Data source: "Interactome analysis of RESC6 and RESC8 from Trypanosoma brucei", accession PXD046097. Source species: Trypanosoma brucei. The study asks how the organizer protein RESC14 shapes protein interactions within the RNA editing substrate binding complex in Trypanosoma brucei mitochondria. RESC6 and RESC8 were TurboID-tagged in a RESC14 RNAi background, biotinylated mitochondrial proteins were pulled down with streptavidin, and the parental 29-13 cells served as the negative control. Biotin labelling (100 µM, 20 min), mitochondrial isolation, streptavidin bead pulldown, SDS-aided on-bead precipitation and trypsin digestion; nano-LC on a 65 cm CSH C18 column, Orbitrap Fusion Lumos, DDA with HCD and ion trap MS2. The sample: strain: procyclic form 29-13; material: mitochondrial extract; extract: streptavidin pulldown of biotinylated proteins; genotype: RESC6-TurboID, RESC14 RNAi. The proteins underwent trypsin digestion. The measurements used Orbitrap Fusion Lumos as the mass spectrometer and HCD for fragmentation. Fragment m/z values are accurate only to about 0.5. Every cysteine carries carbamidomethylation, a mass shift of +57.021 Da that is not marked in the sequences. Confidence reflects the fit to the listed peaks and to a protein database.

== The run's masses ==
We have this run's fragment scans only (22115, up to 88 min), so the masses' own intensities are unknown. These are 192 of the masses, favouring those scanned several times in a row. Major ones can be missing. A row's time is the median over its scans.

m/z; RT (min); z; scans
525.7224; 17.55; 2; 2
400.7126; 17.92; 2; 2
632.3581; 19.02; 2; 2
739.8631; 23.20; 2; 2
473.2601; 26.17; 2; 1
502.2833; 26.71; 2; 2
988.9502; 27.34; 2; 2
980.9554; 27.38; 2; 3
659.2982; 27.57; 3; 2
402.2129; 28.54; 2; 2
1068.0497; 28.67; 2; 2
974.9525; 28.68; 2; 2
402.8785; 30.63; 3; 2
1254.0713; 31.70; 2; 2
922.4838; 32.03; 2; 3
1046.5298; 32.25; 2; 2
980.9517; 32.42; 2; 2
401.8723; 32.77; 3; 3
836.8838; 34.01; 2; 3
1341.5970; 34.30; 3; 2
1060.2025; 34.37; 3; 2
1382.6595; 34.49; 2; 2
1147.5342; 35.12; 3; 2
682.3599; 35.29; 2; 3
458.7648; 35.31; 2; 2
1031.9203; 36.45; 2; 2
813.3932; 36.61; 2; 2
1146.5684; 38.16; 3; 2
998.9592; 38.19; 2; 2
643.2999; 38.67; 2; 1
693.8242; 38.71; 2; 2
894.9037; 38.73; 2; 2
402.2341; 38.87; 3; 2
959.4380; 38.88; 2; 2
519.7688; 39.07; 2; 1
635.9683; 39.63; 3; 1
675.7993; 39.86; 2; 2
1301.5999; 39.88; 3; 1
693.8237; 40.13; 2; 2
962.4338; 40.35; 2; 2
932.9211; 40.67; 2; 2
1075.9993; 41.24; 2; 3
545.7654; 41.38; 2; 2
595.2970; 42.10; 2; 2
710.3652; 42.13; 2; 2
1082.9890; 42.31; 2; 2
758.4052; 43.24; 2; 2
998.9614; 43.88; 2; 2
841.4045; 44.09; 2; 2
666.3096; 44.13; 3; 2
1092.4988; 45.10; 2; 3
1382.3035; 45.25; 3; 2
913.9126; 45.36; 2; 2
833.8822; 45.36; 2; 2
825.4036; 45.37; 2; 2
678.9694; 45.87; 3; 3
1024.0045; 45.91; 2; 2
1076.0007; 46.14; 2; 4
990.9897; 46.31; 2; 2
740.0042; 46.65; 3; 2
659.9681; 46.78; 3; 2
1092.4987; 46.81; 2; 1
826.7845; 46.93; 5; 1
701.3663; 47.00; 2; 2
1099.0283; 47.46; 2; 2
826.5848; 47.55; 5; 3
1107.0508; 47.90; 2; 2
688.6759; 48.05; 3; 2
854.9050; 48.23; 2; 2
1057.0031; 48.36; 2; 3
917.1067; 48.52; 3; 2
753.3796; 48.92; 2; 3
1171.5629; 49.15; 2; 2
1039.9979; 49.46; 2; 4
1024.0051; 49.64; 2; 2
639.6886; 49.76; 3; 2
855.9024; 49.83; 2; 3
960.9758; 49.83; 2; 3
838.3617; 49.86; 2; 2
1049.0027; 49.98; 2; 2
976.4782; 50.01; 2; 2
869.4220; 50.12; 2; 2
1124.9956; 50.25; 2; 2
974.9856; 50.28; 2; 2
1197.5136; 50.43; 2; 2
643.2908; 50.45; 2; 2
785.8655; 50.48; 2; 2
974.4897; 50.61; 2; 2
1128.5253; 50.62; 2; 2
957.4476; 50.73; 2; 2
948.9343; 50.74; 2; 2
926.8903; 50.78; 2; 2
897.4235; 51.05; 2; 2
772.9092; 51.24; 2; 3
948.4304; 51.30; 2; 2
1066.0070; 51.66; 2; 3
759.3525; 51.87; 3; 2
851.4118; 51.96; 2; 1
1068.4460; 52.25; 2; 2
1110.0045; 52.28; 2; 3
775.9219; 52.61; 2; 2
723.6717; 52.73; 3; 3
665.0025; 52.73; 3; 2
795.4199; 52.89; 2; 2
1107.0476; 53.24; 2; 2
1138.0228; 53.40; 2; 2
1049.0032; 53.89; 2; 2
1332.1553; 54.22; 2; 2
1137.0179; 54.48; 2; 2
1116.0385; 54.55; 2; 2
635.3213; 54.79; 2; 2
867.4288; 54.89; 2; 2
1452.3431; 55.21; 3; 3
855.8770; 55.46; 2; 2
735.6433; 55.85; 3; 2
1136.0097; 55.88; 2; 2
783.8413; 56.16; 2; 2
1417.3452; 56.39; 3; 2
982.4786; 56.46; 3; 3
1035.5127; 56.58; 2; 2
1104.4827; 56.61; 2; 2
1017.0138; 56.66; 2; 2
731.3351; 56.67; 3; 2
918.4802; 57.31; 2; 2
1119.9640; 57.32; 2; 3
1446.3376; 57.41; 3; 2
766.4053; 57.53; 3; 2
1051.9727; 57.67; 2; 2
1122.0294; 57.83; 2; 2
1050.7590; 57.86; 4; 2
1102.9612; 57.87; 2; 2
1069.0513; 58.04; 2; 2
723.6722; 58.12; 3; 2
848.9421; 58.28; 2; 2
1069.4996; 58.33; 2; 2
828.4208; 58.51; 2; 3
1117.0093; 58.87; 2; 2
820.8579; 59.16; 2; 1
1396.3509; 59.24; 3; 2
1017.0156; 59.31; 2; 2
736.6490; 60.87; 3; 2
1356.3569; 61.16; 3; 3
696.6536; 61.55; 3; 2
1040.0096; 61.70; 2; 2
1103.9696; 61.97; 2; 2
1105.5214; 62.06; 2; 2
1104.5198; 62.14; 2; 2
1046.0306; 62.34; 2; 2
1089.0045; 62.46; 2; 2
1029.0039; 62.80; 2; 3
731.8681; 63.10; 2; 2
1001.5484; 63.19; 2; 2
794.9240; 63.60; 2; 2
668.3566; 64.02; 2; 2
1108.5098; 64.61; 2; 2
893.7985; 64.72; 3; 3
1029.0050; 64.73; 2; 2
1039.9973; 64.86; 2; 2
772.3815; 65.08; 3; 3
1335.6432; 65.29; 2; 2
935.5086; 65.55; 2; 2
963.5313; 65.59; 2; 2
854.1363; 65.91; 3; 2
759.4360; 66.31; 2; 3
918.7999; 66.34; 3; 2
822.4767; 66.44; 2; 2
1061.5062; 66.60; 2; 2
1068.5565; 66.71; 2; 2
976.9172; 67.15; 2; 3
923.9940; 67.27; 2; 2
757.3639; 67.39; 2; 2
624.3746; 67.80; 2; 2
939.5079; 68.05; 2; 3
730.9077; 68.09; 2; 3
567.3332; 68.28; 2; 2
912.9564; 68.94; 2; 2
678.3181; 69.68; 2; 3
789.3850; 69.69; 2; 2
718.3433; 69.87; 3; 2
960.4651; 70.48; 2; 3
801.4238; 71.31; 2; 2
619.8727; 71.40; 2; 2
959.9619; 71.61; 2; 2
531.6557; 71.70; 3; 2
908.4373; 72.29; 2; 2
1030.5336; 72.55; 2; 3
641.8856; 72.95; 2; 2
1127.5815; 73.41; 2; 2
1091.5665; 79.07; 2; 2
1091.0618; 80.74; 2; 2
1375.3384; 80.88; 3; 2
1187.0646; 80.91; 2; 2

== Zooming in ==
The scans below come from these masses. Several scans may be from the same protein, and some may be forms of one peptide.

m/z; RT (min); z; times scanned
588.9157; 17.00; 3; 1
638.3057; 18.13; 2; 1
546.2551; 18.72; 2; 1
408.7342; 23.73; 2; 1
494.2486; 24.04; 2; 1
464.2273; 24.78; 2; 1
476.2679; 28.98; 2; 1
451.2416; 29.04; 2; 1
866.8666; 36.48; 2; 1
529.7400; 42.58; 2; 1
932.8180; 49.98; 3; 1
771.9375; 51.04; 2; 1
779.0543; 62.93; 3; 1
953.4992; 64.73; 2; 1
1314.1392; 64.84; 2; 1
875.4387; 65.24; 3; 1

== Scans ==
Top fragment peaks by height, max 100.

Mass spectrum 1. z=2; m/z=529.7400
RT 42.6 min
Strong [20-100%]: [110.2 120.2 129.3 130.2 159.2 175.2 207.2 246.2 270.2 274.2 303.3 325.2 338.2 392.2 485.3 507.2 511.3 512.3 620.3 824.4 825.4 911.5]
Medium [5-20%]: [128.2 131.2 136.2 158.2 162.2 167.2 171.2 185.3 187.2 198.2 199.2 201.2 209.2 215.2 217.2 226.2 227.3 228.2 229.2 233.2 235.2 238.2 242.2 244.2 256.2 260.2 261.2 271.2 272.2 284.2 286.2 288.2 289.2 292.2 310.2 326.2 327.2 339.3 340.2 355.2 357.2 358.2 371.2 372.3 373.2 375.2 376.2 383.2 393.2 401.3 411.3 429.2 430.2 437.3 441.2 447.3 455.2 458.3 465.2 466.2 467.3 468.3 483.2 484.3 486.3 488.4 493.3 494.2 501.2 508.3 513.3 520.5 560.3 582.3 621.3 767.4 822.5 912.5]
Marked peaks: y1 +R 175.2; y3 +CG 392.2; y4 +D 507.2; y5 +I 620.3; y6 +F 767.4; y7 +G 824.4; y8 +S 911.5; b2 +FS 235.2; b3 +G 292.2; y1-NH3 158.2; b2-H2O 217.2; b3-H2O 274.2; a2 207.2; y3-NH3 or y6-H2O++ 375.2; y3 M+1 393.2; y4 M+1 508.3; y5 M+1 621.3; y7 M+1 825.4; y8 M+1 912.5
Likeliest peptide: FSGFIDCGR [99%]

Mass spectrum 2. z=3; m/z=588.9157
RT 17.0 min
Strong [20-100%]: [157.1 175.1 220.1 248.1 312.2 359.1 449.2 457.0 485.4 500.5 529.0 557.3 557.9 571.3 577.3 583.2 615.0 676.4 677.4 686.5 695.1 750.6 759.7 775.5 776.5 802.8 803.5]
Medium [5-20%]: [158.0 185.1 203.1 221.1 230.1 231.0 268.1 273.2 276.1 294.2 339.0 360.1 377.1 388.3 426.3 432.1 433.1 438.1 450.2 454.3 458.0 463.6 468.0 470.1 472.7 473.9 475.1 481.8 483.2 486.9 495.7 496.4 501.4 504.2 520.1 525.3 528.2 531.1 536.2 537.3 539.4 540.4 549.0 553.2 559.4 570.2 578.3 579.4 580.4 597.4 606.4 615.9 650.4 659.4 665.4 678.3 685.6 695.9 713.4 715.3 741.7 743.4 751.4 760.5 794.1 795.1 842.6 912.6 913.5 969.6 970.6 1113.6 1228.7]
Marked peaks: y1 +R 175.1; y2 +H 312.2; y3 +H 449.2; y4 +Q 577.3; y5 +V 676.4; y6 +V 775.5; y6++ 388.3; y7 +H 912.6; y7++ 457.0; y8 +G 969.6; y9++ +S 529.0; y10 +G 1113.6; y10++ 557.3; y11 +D 1228.7; y11++ 615.0; y12++ +C 695.1; y13++ +E 759.7; y14++ +S 802.8; b2 +CS 248.1; b3 +E 377.1; b9++ 495.7; y2-H2O 294.2; y5-NH3 659.4; b2-H2O 230.1; b3-H2O 359.1; a2 220.1; y1-H2O or y2++ 157.1; y8++ or b13+++ 485.4; precursor-H2O+++ 583.2; b3-H2O M+1 360.1; y3 M+1 450.2; y4 M+1 578.3; y5 M+1 677.4; y6 M+1 776.5; y7 M+1 913.5; y8 M+1 970.6
Likeliest peptide: CSECDGSGHVVQHHR [99%]

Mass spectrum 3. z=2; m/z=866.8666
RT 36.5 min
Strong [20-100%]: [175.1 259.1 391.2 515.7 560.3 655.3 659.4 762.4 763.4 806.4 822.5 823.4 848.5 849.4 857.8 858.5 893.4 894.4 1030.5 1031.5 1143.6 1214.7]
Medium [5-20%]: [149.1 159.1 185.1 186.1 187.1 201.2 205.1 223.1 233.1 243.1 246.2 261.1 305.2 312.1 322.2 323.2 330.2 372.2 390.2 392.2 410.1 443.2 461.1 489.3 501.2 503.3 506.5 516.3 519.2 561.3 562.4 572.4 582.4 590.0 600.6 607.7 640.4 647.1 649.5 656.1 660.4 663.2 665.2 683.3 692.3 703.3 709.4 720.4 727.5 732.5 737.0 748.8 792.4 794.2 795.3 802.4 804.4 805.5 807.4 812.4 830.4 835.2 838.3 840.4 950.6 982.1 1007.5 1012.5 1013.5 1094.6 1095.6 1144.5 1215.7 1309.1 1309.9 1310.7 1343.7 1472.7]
Marked peaks: y1 +R 175.1; y3 +SE 391.2; y5 +WD 692.3; y6 +N 806.4; y7 +S 893.4; y8 +H 1030.5; y9 +L 1143.6; y10 +A 1214.7; y11 +E 1343.7; y12 +E 1472.7; y12++ 737.0; y13++ +M 802.4; b2 +EM 261.1; b3 +E 390.2; b4 +E 519.2; b5 +A 590.0; b6 +L 703.3; b7 +H 840.4; y4-NH3 489.3; y8-H2O 1012.5; b2-H2O 243.1; b3-H2O 372.2; b4-H2O 501.2; b7-H2O 822.5; a2 233.1; b5-H2O or y9++ 572.4; y8-NH3 or a9 1013.5; precursor-H2O++ 857.8; imm(W) 159.1; y3 M+1 392.2; y6 M+1 807.4; b7-H2O M+1 823.4; y7 M+1 894.4; y8 M+1 1031.5; y9 M+1 1144.5; y10 M+1 1215.7
Likeliest peptide: EMEEALHSNWDSER [99%]

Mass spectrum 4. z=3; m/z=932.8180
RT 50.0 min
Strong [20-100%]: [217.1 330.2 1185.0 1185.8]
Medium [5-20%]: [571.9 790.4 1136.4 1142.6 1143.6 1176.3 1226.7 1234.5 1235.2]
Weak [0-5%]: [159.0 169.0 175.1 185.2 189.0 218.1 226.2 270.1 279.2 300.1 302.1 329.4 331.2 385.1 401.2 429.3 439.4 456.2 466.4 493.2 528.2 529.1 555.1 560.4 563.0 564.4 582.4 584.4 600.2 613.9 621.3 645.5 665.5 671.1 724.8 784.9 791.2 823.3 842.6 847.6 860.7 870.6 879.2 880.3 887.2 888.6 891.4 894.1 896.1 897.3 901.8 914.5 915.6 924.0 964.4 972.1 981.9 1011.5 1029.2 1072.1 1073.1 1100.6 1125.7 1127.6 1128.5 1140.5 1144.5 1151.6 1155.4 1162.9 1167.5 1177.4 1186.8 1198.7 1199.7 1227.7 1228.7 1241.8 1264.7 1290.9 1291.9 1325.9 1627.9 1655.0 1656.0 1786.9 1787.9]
Marked peaks: y1 +R 175.1; y4 +FLE 564.4; y5 +T 665.5; y7++ +HE 466.4; y9 +PN 1142.6; y9++ 571.9; y18++ 1072.1; y19++ +Q 1136.4; y20++ +P 1185.0; y20+++ 790.4; y21++ +V 1234.5; y21+++ 823.3; y22++ +I 1290.9; b2 +SE 217.1; b3 +I 330.2; b4 +V 429.3; b15 1655.0; y7-NH3 914.5; y20-NH3++ 1176.3; a2 189.0; y9 M+1 1143.6; b15 M+1 1656.0
Likeliest peptide: SEIVPQSIRPPTSYVPNHETFLER [99%]

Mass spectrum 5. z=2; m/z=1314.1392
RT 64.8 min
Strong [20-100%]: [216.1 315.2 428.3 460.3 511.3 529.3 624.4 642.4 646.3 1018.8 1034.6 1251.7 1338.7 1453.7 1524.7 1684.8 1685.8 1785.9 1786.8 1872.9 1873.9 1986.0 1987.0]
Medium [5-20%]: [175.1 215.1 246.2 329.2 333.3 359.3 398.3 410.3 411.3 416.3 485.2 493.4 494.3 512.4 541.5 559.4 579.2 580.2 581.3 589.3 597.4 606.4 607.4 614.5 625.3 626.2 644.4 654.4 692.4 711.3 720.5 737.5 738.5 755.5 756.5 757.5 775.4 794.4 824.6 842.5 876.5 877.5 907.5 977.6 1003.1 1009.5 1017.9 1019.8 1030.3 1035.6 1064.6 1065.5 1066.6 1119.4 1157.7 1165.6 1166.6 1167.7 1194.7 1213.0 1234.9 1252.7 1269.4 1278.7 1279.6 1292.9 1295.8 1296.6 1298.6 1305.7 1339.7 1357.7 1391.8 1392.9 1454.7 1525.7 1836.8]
Marked peaks: no assignments
Likeliest peptide: no peptide assigned

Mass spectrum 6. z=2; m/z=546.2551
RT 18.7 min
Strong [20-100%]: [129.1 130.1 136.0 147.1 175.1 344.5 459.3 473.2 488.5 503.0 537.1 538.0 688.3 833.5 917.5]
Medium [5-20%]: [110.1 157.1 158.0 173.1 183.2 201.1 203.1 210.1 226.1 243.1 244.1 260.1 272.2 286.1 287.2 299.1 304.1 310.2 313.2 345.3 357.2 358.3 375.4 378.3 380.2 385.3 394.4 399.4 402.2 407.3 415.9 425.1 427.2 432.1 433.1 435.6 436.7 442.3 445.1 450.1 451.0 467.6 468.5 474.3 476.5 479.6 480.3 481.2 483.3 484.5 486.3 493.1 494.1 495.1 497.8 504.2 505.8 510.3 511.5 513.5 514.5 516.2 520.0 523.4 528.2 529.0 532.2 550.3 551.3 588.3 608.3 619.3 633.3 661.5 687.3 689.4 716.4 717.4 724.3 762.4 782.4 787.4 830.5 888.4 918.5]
Marked peaks: y2 +YK 310.2; y3 +Y 473.2; y4 +D 588.3; y5 +K 716.4; y6 +N 830.5; y6++ 415.9; y7 +S 917.5; y7++ 459.3; y8++ +S 503.0; b2 +SS 175.1; b5 +SNK 504.2; b6 +D 619.3; b7 +Y 782.4; y1-H2O 129.1; b2-H2O 157.1; b3-H2O 244.1; b5-H2O 486.3; y1 or a2 147.1; imm(Y) 136.0; y3 M+1 474.3; y7 M+1 918.5
Likeliest peptide: SSSNKDYYK [99%]

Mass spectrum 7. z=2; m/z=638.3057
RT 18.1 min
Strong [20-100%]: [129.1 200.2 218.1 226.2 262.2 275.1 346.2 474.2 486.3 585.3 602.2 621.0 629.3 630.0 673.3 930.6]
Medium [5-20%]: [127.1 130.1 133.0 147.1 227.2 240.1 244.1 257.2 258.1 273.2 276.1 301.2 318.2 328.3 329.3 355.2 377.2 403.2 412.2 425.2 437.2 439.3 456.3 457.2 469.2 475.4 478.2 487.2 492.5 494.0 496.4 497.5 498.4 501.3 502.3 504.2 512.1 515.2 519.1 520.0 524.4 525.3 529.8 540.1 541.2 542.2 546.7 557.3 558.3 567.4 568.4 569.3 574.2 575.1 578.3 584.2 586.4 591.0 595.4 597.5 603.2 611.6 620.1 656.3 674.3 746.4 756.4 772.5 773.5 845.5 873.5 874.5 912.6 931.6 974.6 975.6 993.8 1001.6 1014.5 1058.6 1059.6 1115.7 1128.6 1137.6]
Marked peaks: y1 +K 147.1; y2 +D 262.2; y3 +D 377.2; y4 +P 474.2; y5 +K 602.2; y6 +A 673.3; y7 +V 772.5; y8 +T 873.5; y8++ 437.2; y9 +G 930.6; y10 +A 1001.6; y10++ 501.3; y11 +G 1058.6; y11++ 529.8; y12 +G 1115.7; y12++ 558.3; b2 +CG 218.1; b3 +G 275.1; b4 +A 346.2; b5 +G 403.2; b6 +T 504.2; b11 1014.5; y1-H2O 129.1; y2-H2O 244.1; y4-H2O 456.3; y5-H2O 584.2; y9-H2O 912.6; y10-H2O++ 492.5; b2-H2O 200.2; b6-H2O 486.3; a1 133.0; a4 318.2; b7-H2O or y5-NH3 585.3; b8-H2O or y6-NH3 656.3; precursor-H2O++ 629.3; y4 M+1 475.4; y7 M+1 773.5; y8 M+1 874.5; y9 M+1 931.6; y11 M+1 1059.6
Likeliest peptide: CGGAGTVAKPDDK [99%]

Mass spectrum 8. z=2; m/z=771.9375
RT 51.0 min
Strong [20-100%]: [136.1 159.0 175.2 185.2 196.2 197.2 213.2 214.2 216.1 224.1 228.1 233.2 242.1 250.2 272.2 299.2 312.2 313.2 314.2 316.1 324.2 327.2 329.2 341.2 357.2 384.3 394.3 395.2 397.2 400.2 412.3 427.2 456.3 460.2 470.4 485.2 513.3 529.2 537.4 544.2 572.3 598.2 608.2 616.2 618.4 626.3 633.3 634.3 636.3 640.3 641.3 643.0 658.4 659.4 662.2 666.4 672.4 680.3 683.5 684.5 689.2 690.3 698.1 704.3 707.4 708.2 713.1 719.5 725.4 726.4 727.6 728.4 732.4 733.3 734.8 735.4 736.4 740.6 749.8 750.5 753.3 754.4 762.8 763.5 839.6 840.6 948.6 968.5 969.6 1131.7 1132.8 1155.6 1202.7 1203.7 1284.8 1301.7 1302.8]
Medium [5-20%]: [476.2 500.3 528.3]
Marked peaks: y1 +R 175.2; y6 683.5; y8 +GV 839.6; y9 +E 968.5; y10 +Y 1131.7; y11 +A 1202.7; y12 +V 1301.7; y13++ +L 708.2; b2 +QL 242.1; b3 +V 341.2; b4 +A 412.3; b6 +YE 704.3; y4-NH3 470.4; y6-NH3 666.4; y12-NH3 1284.8; b3-NH3 324.2; b4-H2O 394.3; b4-NH3 395.2; a2 214.2; a3 313.2; a4 384.3; precursor-H2O++ 762.8; imm(Y) 136.1; y6 M+1 684.5; y8 M+1 840.6; y9 M+1 969.6; y10 M+1 1132.8; y11 M+1 1203.7; y12 M+1 1302.8
Likeliest peptide: QLVAYEGVPVNVVR [95%]

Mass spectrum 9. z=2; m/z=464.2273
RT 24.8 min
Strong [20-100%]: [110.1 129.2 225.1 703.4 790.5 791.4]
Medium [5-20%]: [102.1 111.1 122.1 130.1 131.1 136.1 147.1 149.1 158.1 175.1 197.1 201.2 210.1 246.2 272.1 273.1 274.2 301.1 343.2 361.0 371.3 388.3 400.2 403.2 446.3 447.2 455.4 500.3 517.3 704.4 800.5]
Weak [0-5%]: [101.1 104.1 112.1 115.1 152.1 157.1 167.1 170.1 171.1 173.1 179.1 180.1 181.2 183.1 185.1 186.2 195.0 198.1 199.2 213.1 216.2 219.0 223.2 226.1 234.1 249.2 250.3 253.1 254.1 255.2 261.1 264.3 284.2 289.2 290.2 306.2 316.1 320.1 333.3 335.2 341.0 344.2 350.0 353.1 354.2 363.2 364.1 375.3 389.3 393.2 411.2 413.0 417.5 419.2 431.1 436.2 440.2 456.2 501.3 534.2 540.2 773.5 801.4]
Marked peaks: y1 +R 175.1; y2 +N 289.2; y3 +V 388.3; y4 +E 517.3; y5 +W 703.4; y6 +S 790.5; b2 +HS 225.1; b3 +W 411.2; b4 +E 540.2; y1-NH3 158.1; y2-NH3 272.1; y3-NH3 371.3; y4-NH3 500.3; b3-H2O 393.2; a2 197.1; precursor-H2O++ 455.4; y4-NH3 M+1 501.3; y5 M+1 704.4; y6 M+1 791.4
Likeliest peptide: HSWEVNR [99%]

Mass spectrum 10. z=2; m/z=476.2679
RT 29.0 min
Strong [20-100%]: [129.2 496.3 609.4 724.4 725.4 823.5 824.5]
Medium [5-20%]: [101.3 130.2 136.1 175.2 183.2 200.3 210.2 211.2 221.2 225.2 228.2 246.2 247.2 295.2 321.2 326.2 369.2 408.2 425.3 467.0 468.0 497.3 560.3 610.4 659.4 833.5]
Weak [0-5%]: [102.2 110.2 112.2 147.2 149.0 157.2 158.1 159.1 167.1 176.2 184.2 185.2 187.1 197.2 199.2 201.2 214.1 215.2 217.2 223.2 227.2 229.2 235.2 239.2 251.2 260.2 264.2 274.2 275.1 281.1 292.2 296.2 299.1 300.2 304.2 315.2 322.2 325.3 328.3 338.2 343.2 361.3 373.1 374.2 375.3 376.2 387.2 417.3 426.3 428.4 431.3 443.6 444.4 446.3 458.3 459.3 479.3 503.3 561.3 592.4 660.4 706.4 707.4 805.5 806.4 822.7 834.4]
Marked peaks: y1 +R 175.2; y2 +Y 338.2; y3 +S 425.3; y4 +A 496.3; y5 +L 609.4; y6 +D 724.4; y7 +V 823.5; b2 +KV 228.2; b3 +D 343.2; y1-NH3 158.1; y2-NH3 321.2; y3-NH3 408.2; y4-NH3 479.3; y6-NH3 707.4; b2-H2O 210.2; b3-H2O 325.3; b3-NH3 326.2; a1 101.3; a2 200.3; a4 428.4; imm(Y) 136.1; y3 M+1 426.3; y4 M+1 497.3; y5 M+1 610.4; y6 M+1 725.4; y7 M+1 824.5
Likeliest peptide: KVDLASYR [99%]

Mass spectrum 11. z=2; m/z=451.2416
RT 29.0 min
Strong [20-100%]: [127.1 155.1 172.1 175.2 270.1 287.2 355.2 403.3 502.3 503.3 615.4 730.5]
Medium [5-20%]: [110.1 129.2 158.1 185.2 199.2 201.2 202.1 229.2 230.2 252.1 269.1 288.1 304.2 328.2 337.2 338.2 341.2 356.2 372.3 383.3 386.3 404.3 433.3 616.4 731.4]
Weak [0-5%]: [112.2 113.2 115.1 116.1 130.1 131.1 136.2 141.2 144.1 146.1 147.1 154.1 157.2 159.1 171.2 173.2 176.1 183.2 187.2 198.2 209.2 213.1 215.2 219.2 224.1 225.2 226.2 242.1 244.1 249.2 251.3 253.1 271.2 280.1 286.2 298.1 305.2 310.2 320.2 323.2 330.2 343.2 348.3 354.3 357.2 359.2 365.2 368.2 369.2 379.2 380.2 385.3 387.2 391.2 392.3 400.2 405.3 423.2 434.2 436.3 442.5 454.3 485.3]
Marked peaks: y1 +R 175.2; y2 +E 304.2; y3 +V 403.3; y4 +V 502.3; y5 +L 615.4; y6 +D 730.5; b2 +GN 172.1; b3 +D 287.2; b4 +L 400.2; y1-H2O 157.2; y1-NH3 158.1; y2-H2O 286.2; y3-H2O 385.3; y3-NH3 386.3; b2-H2O 154.1; b2-NH3 155.1; b3-H2O 269.1; b3-NH3 270.1; b4-NH3 383.3; a2 144.1; y3 M+1 404.3; y4 M+1 503.3; y5 M+1 616.4; y6 M+1 731.4
Likeliest peptide: GNDLVVER [99%]

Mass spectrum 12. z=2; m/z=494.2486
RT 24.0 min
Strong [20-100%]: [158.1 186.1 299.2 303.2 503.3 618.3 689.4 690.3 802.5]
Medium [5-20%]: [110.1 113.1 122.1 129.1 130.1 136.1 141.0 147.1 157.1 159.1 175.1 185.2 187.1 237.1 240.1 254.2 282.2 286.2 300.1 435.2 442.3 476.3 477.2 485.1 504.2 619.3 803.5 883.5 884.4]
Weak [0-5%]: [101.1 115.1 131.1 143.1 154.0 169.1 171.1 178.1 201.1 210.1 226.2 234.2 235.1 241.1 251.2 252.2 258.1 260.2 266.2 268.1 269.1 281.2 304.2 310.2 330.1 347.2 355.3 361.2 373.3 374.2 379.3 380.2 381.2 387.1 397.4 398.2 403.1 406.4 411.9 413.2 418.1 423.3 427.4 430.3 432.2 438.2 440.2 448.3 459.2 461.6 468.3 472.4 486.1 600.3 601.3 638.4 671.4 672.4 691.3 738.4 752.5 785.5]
Marked peaks: y1 +R 175.1; y2 +Q 303.2; y3 +E 432.2; y4 +A 503.3; y5 +D 618.3; y6 +A 689.4; y7 +L 802.5; b2 +GQ 186.1; b3 +L 299.2; y1-H2O 157.1; y2-NH3 286.2; y5-H2O 600.3; y6-H2O 671.4; b2-NH3 169.1; b3-H2O 281.2; b3-NH3 282.2; b5-NH3 468.3; a2 158.1; y4 M+1 504.2; y5 M+1 619.3; y6 M+1 690.3; y7 M+1 803.5
Likeliest peptide: GQLADAEQR [99%]

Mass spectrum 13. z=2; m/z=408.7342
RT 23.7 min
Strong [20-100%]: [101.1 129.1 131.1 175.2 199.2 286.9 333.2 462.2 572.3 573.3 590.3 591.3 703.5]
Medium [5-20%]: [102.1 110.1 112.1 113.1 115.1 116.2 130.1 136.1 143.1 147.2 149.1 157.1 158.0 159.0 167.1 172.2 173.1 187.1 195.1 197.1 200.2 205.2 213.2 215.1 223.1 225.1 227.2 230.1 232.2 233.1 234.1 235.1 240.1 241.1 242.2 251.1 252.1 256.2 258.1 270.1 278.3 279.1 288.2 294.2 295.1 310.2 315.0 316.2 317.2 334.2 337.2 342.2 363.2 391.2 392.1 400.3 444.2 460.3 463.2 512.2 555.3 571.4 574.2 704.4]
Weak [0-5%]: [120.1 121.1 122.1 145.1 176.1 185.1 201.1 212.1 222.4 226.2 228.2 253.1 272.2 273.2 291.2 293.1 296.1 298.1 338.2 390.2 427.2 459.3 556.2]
Marked peaks: y1 +R 175.2; y2 +G 232.2; y3 +T 333.2; y4 +E 462.2; y5 +Q 590.3; y6 +L 703.5; b2 +LL 227.2; y1-H2O 157.1; y2-NH3 215.1; y3-NH3 316.2; y4-H2O 444.2; y5-H2O 572.3; y5-NH3 573.3; b3-H2O 337.2; a2 199.2; y4 M+1 463.2; y5-NH3 M+1 574.2; y5 M+1 591.3; y6 M+1 704.4
Likeliest peptide: LLQETGR [99%]

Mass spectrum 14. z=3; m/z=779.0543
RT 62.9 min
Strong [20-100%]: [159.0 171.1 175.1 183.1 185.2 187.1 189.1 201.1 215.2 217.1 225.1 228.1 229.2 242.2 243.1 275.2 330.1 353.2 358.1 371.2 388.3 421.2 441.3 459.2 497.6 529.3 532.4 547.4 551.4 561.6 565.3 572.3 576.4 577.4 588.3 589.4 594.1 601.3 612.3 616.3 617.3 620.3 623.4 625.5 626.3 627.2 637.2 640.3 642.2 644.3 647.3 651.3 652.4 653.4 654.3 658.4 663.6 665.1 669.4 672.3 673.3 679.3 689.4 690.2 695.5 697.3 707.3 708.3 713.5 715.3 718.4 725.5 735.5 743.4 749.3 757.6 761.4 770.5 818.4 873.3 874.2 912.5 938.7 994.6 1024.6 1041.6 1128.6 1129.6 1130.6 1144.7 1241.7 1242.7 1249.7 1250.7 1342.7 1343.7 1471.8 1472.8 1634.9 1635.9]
Marked peaks: y2 +KK 275.2; y3 +L 388.3; y4 +Y 551.4; y5 +T 652.4; y7 +EM 912.5; y8 +E 1041.6; y9 +S 1128.6; y10 +L 1241.7; y11 +T 1342.7; y11++ 672.3; y12 +E 1471.8; y13 +Y 1634.9; y15++ +IQ 938.7; b2 +TD 217.1; b3 +L 330.1; b4 +E 459.2; b5 +I 572.3; b9++ 547.4; b11++ +LS 647.3; y8-NH3 1024.6; b4-H2O 441.3; a2 189.1; y9 M+1 1129.6; y10 M+1 1242.7; y11 M+1 1343.7; y12 M+1 1472.8; y13 M+1 1635.9
Likeliest peptide: TDLEIQYETLSEEMTYLKK at M+1 [90%]

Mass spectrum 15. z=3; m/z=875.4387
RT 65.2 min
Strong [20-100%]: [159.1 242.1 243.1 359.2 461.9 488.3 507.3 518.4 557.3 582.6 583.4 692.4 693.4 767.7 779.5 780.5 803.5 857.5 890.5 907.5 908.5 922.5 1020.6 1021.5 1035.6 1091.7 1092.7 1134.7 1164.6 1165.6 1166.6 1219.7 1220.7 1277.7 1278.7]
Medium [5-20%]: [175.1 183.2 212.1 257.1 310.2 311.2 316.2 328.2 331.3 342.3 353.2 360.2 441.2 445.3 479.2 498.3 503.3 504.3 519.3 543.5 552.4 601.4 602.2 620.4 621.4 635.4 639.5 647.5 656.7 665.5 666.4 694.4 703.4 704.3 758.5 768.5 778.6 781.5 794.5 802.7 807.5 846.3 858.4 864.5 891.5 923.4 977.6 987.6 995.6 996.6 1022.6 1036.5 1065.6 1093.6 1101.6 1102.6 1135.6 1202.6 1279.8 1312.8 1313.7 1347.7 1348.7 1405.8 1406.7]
Marked peaks: y1 +R 175.1; y3 +PS 359.2; y4 +E 488.3; y5 +F 635.4; y6 +G 692.4; y7 +S 779.5; y8 +Q 907.5; y9 +L 1020.6; y10 +A 1091.7; y11 +Q 1219.7; y12 +Q 1347.7; b6 507.3; b8 +WN 807.5; b9 +D 922.5; b9++ 461.9; b10 +L 1035.6; b10++ 518.4; b11 +E 1164.6; b12++ +L 639.5; b13 +Q 1405.8; b13++ 703.4; b14++ +Q 767.7; b19++ 995.6; y3-NH3 342.3; y8-NH3 890.5; y11-NH3 1202.6; a7 or y12-H2O++ 665.5; imm(W) 159.1; y3 M+1 360.2; y7 M+1 780.5; y8 M+1 908.5; b9 M+1 923.4; y9 M+1 1021.5; b10 M+1 1036.5; y10 M+1 1092.7; b11 M+1 1165.6; y11 M+1 1220.7; y12 M+1 1348.7; b13 M+1 1406.7
Likeliest peptide: AAGHGLWNDLELQQALQSGFEPSR [99%]

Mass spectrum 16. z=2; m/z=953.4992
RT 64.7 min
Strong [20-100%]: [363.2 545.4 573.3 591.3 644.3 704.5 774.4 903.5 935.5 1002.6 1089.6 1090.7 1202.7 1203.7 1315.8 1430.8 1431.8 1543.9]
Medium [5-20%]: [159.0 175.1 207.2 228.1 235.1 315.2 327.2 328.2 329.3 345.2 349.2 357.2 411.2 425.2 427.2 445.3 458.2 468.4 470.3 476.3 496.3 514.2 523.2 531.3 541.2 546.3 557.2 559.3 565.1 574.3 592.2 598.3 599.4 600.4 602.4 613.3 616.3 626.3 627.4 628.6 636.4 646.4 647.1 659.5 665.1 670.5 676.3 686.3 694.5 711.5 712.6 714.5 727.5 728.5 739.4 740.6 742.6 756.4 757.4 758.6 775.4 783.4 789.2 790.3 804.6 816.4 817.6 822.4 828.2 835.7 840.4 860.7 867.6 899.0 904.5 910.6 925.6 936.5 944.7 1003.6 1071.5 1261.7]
Marked peaks: y1 +R 175.1; y3 +SS 349.2; y5 +PV 545.4; y6 +T 646.4; y7 +Q 774.4; y8 +E 903.5; y9 +V 1002.6; y10 +S 1089.6; y11 +L 1202.7; y12 +I 1315.8; y13 +D 1430.8; y14 +L 1543.9; b2 +SF 235.1; b3 +Q 363.2; b4 +L 476.3; b5 +D 591.3; b6 +I 704.5; y7-H2O 756.4; b3-H2O 345.2; b4-H2O 458.2; b5-H2O 573.3; b6-H2O 686.3; a2 207.2; precursor-H2O++ 944.7; y5 M+1 546.3; b5 M+1 592.2; y7 M+1 775.4; y10 M+1 1090.7; y11 M+1 1203.7; y13 M+1 1431.8
Likeliest peptide: SFQLDILSVEQTPVSSR [99%]

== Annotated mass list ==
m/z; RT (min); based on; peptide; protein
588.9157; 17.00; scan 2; CSECDGSGHVVQHHR; Chaperone protein DNAJ, putative (Q38DE1)
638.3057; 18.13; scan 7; CGGAGTVAKPDDK; Chaperone protein DNAJ, putative (Q38DE1)
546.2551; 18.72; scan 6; SSSNKDYYK; Chaperone protein DNAJ, putative (Q38DE1)
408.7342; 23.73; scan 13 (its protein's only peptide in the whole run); LLQETGR; Tb07.22O10.790 (rests on one peptide)
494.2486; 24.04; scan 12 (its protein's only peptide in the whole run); GQLADAEQR; 28H13.345 (rests on one peptide)
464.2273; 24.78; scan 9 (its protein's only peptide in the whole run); HSWEVNR; Ribosomal protein L30 ferredoxin-like fold domain-containing protein (Q38ED8) (rests on one peptide)
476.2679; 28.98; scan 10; KVDLASYR; thioredoxin-dependent peroxiredoxin (Q38EX8)
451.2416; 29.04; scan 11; GNDLVVER; Chaperone protein DNAJ, putative (Q38DE1)
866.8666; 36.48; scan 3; EMEEALHSNWDSER; Chaperone protein DNAJ, putative (Q38DE1)
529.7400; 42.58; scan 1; FSGFIDCGR; Tb427.BES129.1
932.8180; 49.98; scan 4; SEIVPQSIRPPTSYVPNHETFLER; Small ribosomal subunit protein mS41 (Q389L3)
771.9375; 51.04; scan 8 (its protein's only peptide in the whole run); QLVAYEGVPVNVVR; Tb04.26G5.360 (rests on one peptide)
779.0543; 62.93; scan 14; TDLEIQYETLSEEMTYLKK at M+1; -
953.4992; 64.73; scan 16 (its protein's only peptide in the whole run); SFQLDILSVEQTPVSSR; Tb08.28L1.230 (rests on one peptide)
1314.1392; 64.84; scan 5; unlabelled; -
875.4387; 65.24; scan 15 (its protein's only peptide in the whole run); AAGHGLWNDLELQQALQSGFEPSR; tRNA pseudouridine synthase A-like protein (Q387U9) (rests on one peptide)

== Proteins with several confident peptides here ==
- Scans 2, 3, 6, 7 and 11: 5 peptides of Chaperone protein DNAJ, putative (Tb09.211.3680, Q38DE1). These scans cover residues 34-42, 194-208, 224-236, 299-306 and 413-426 of its 451 residues.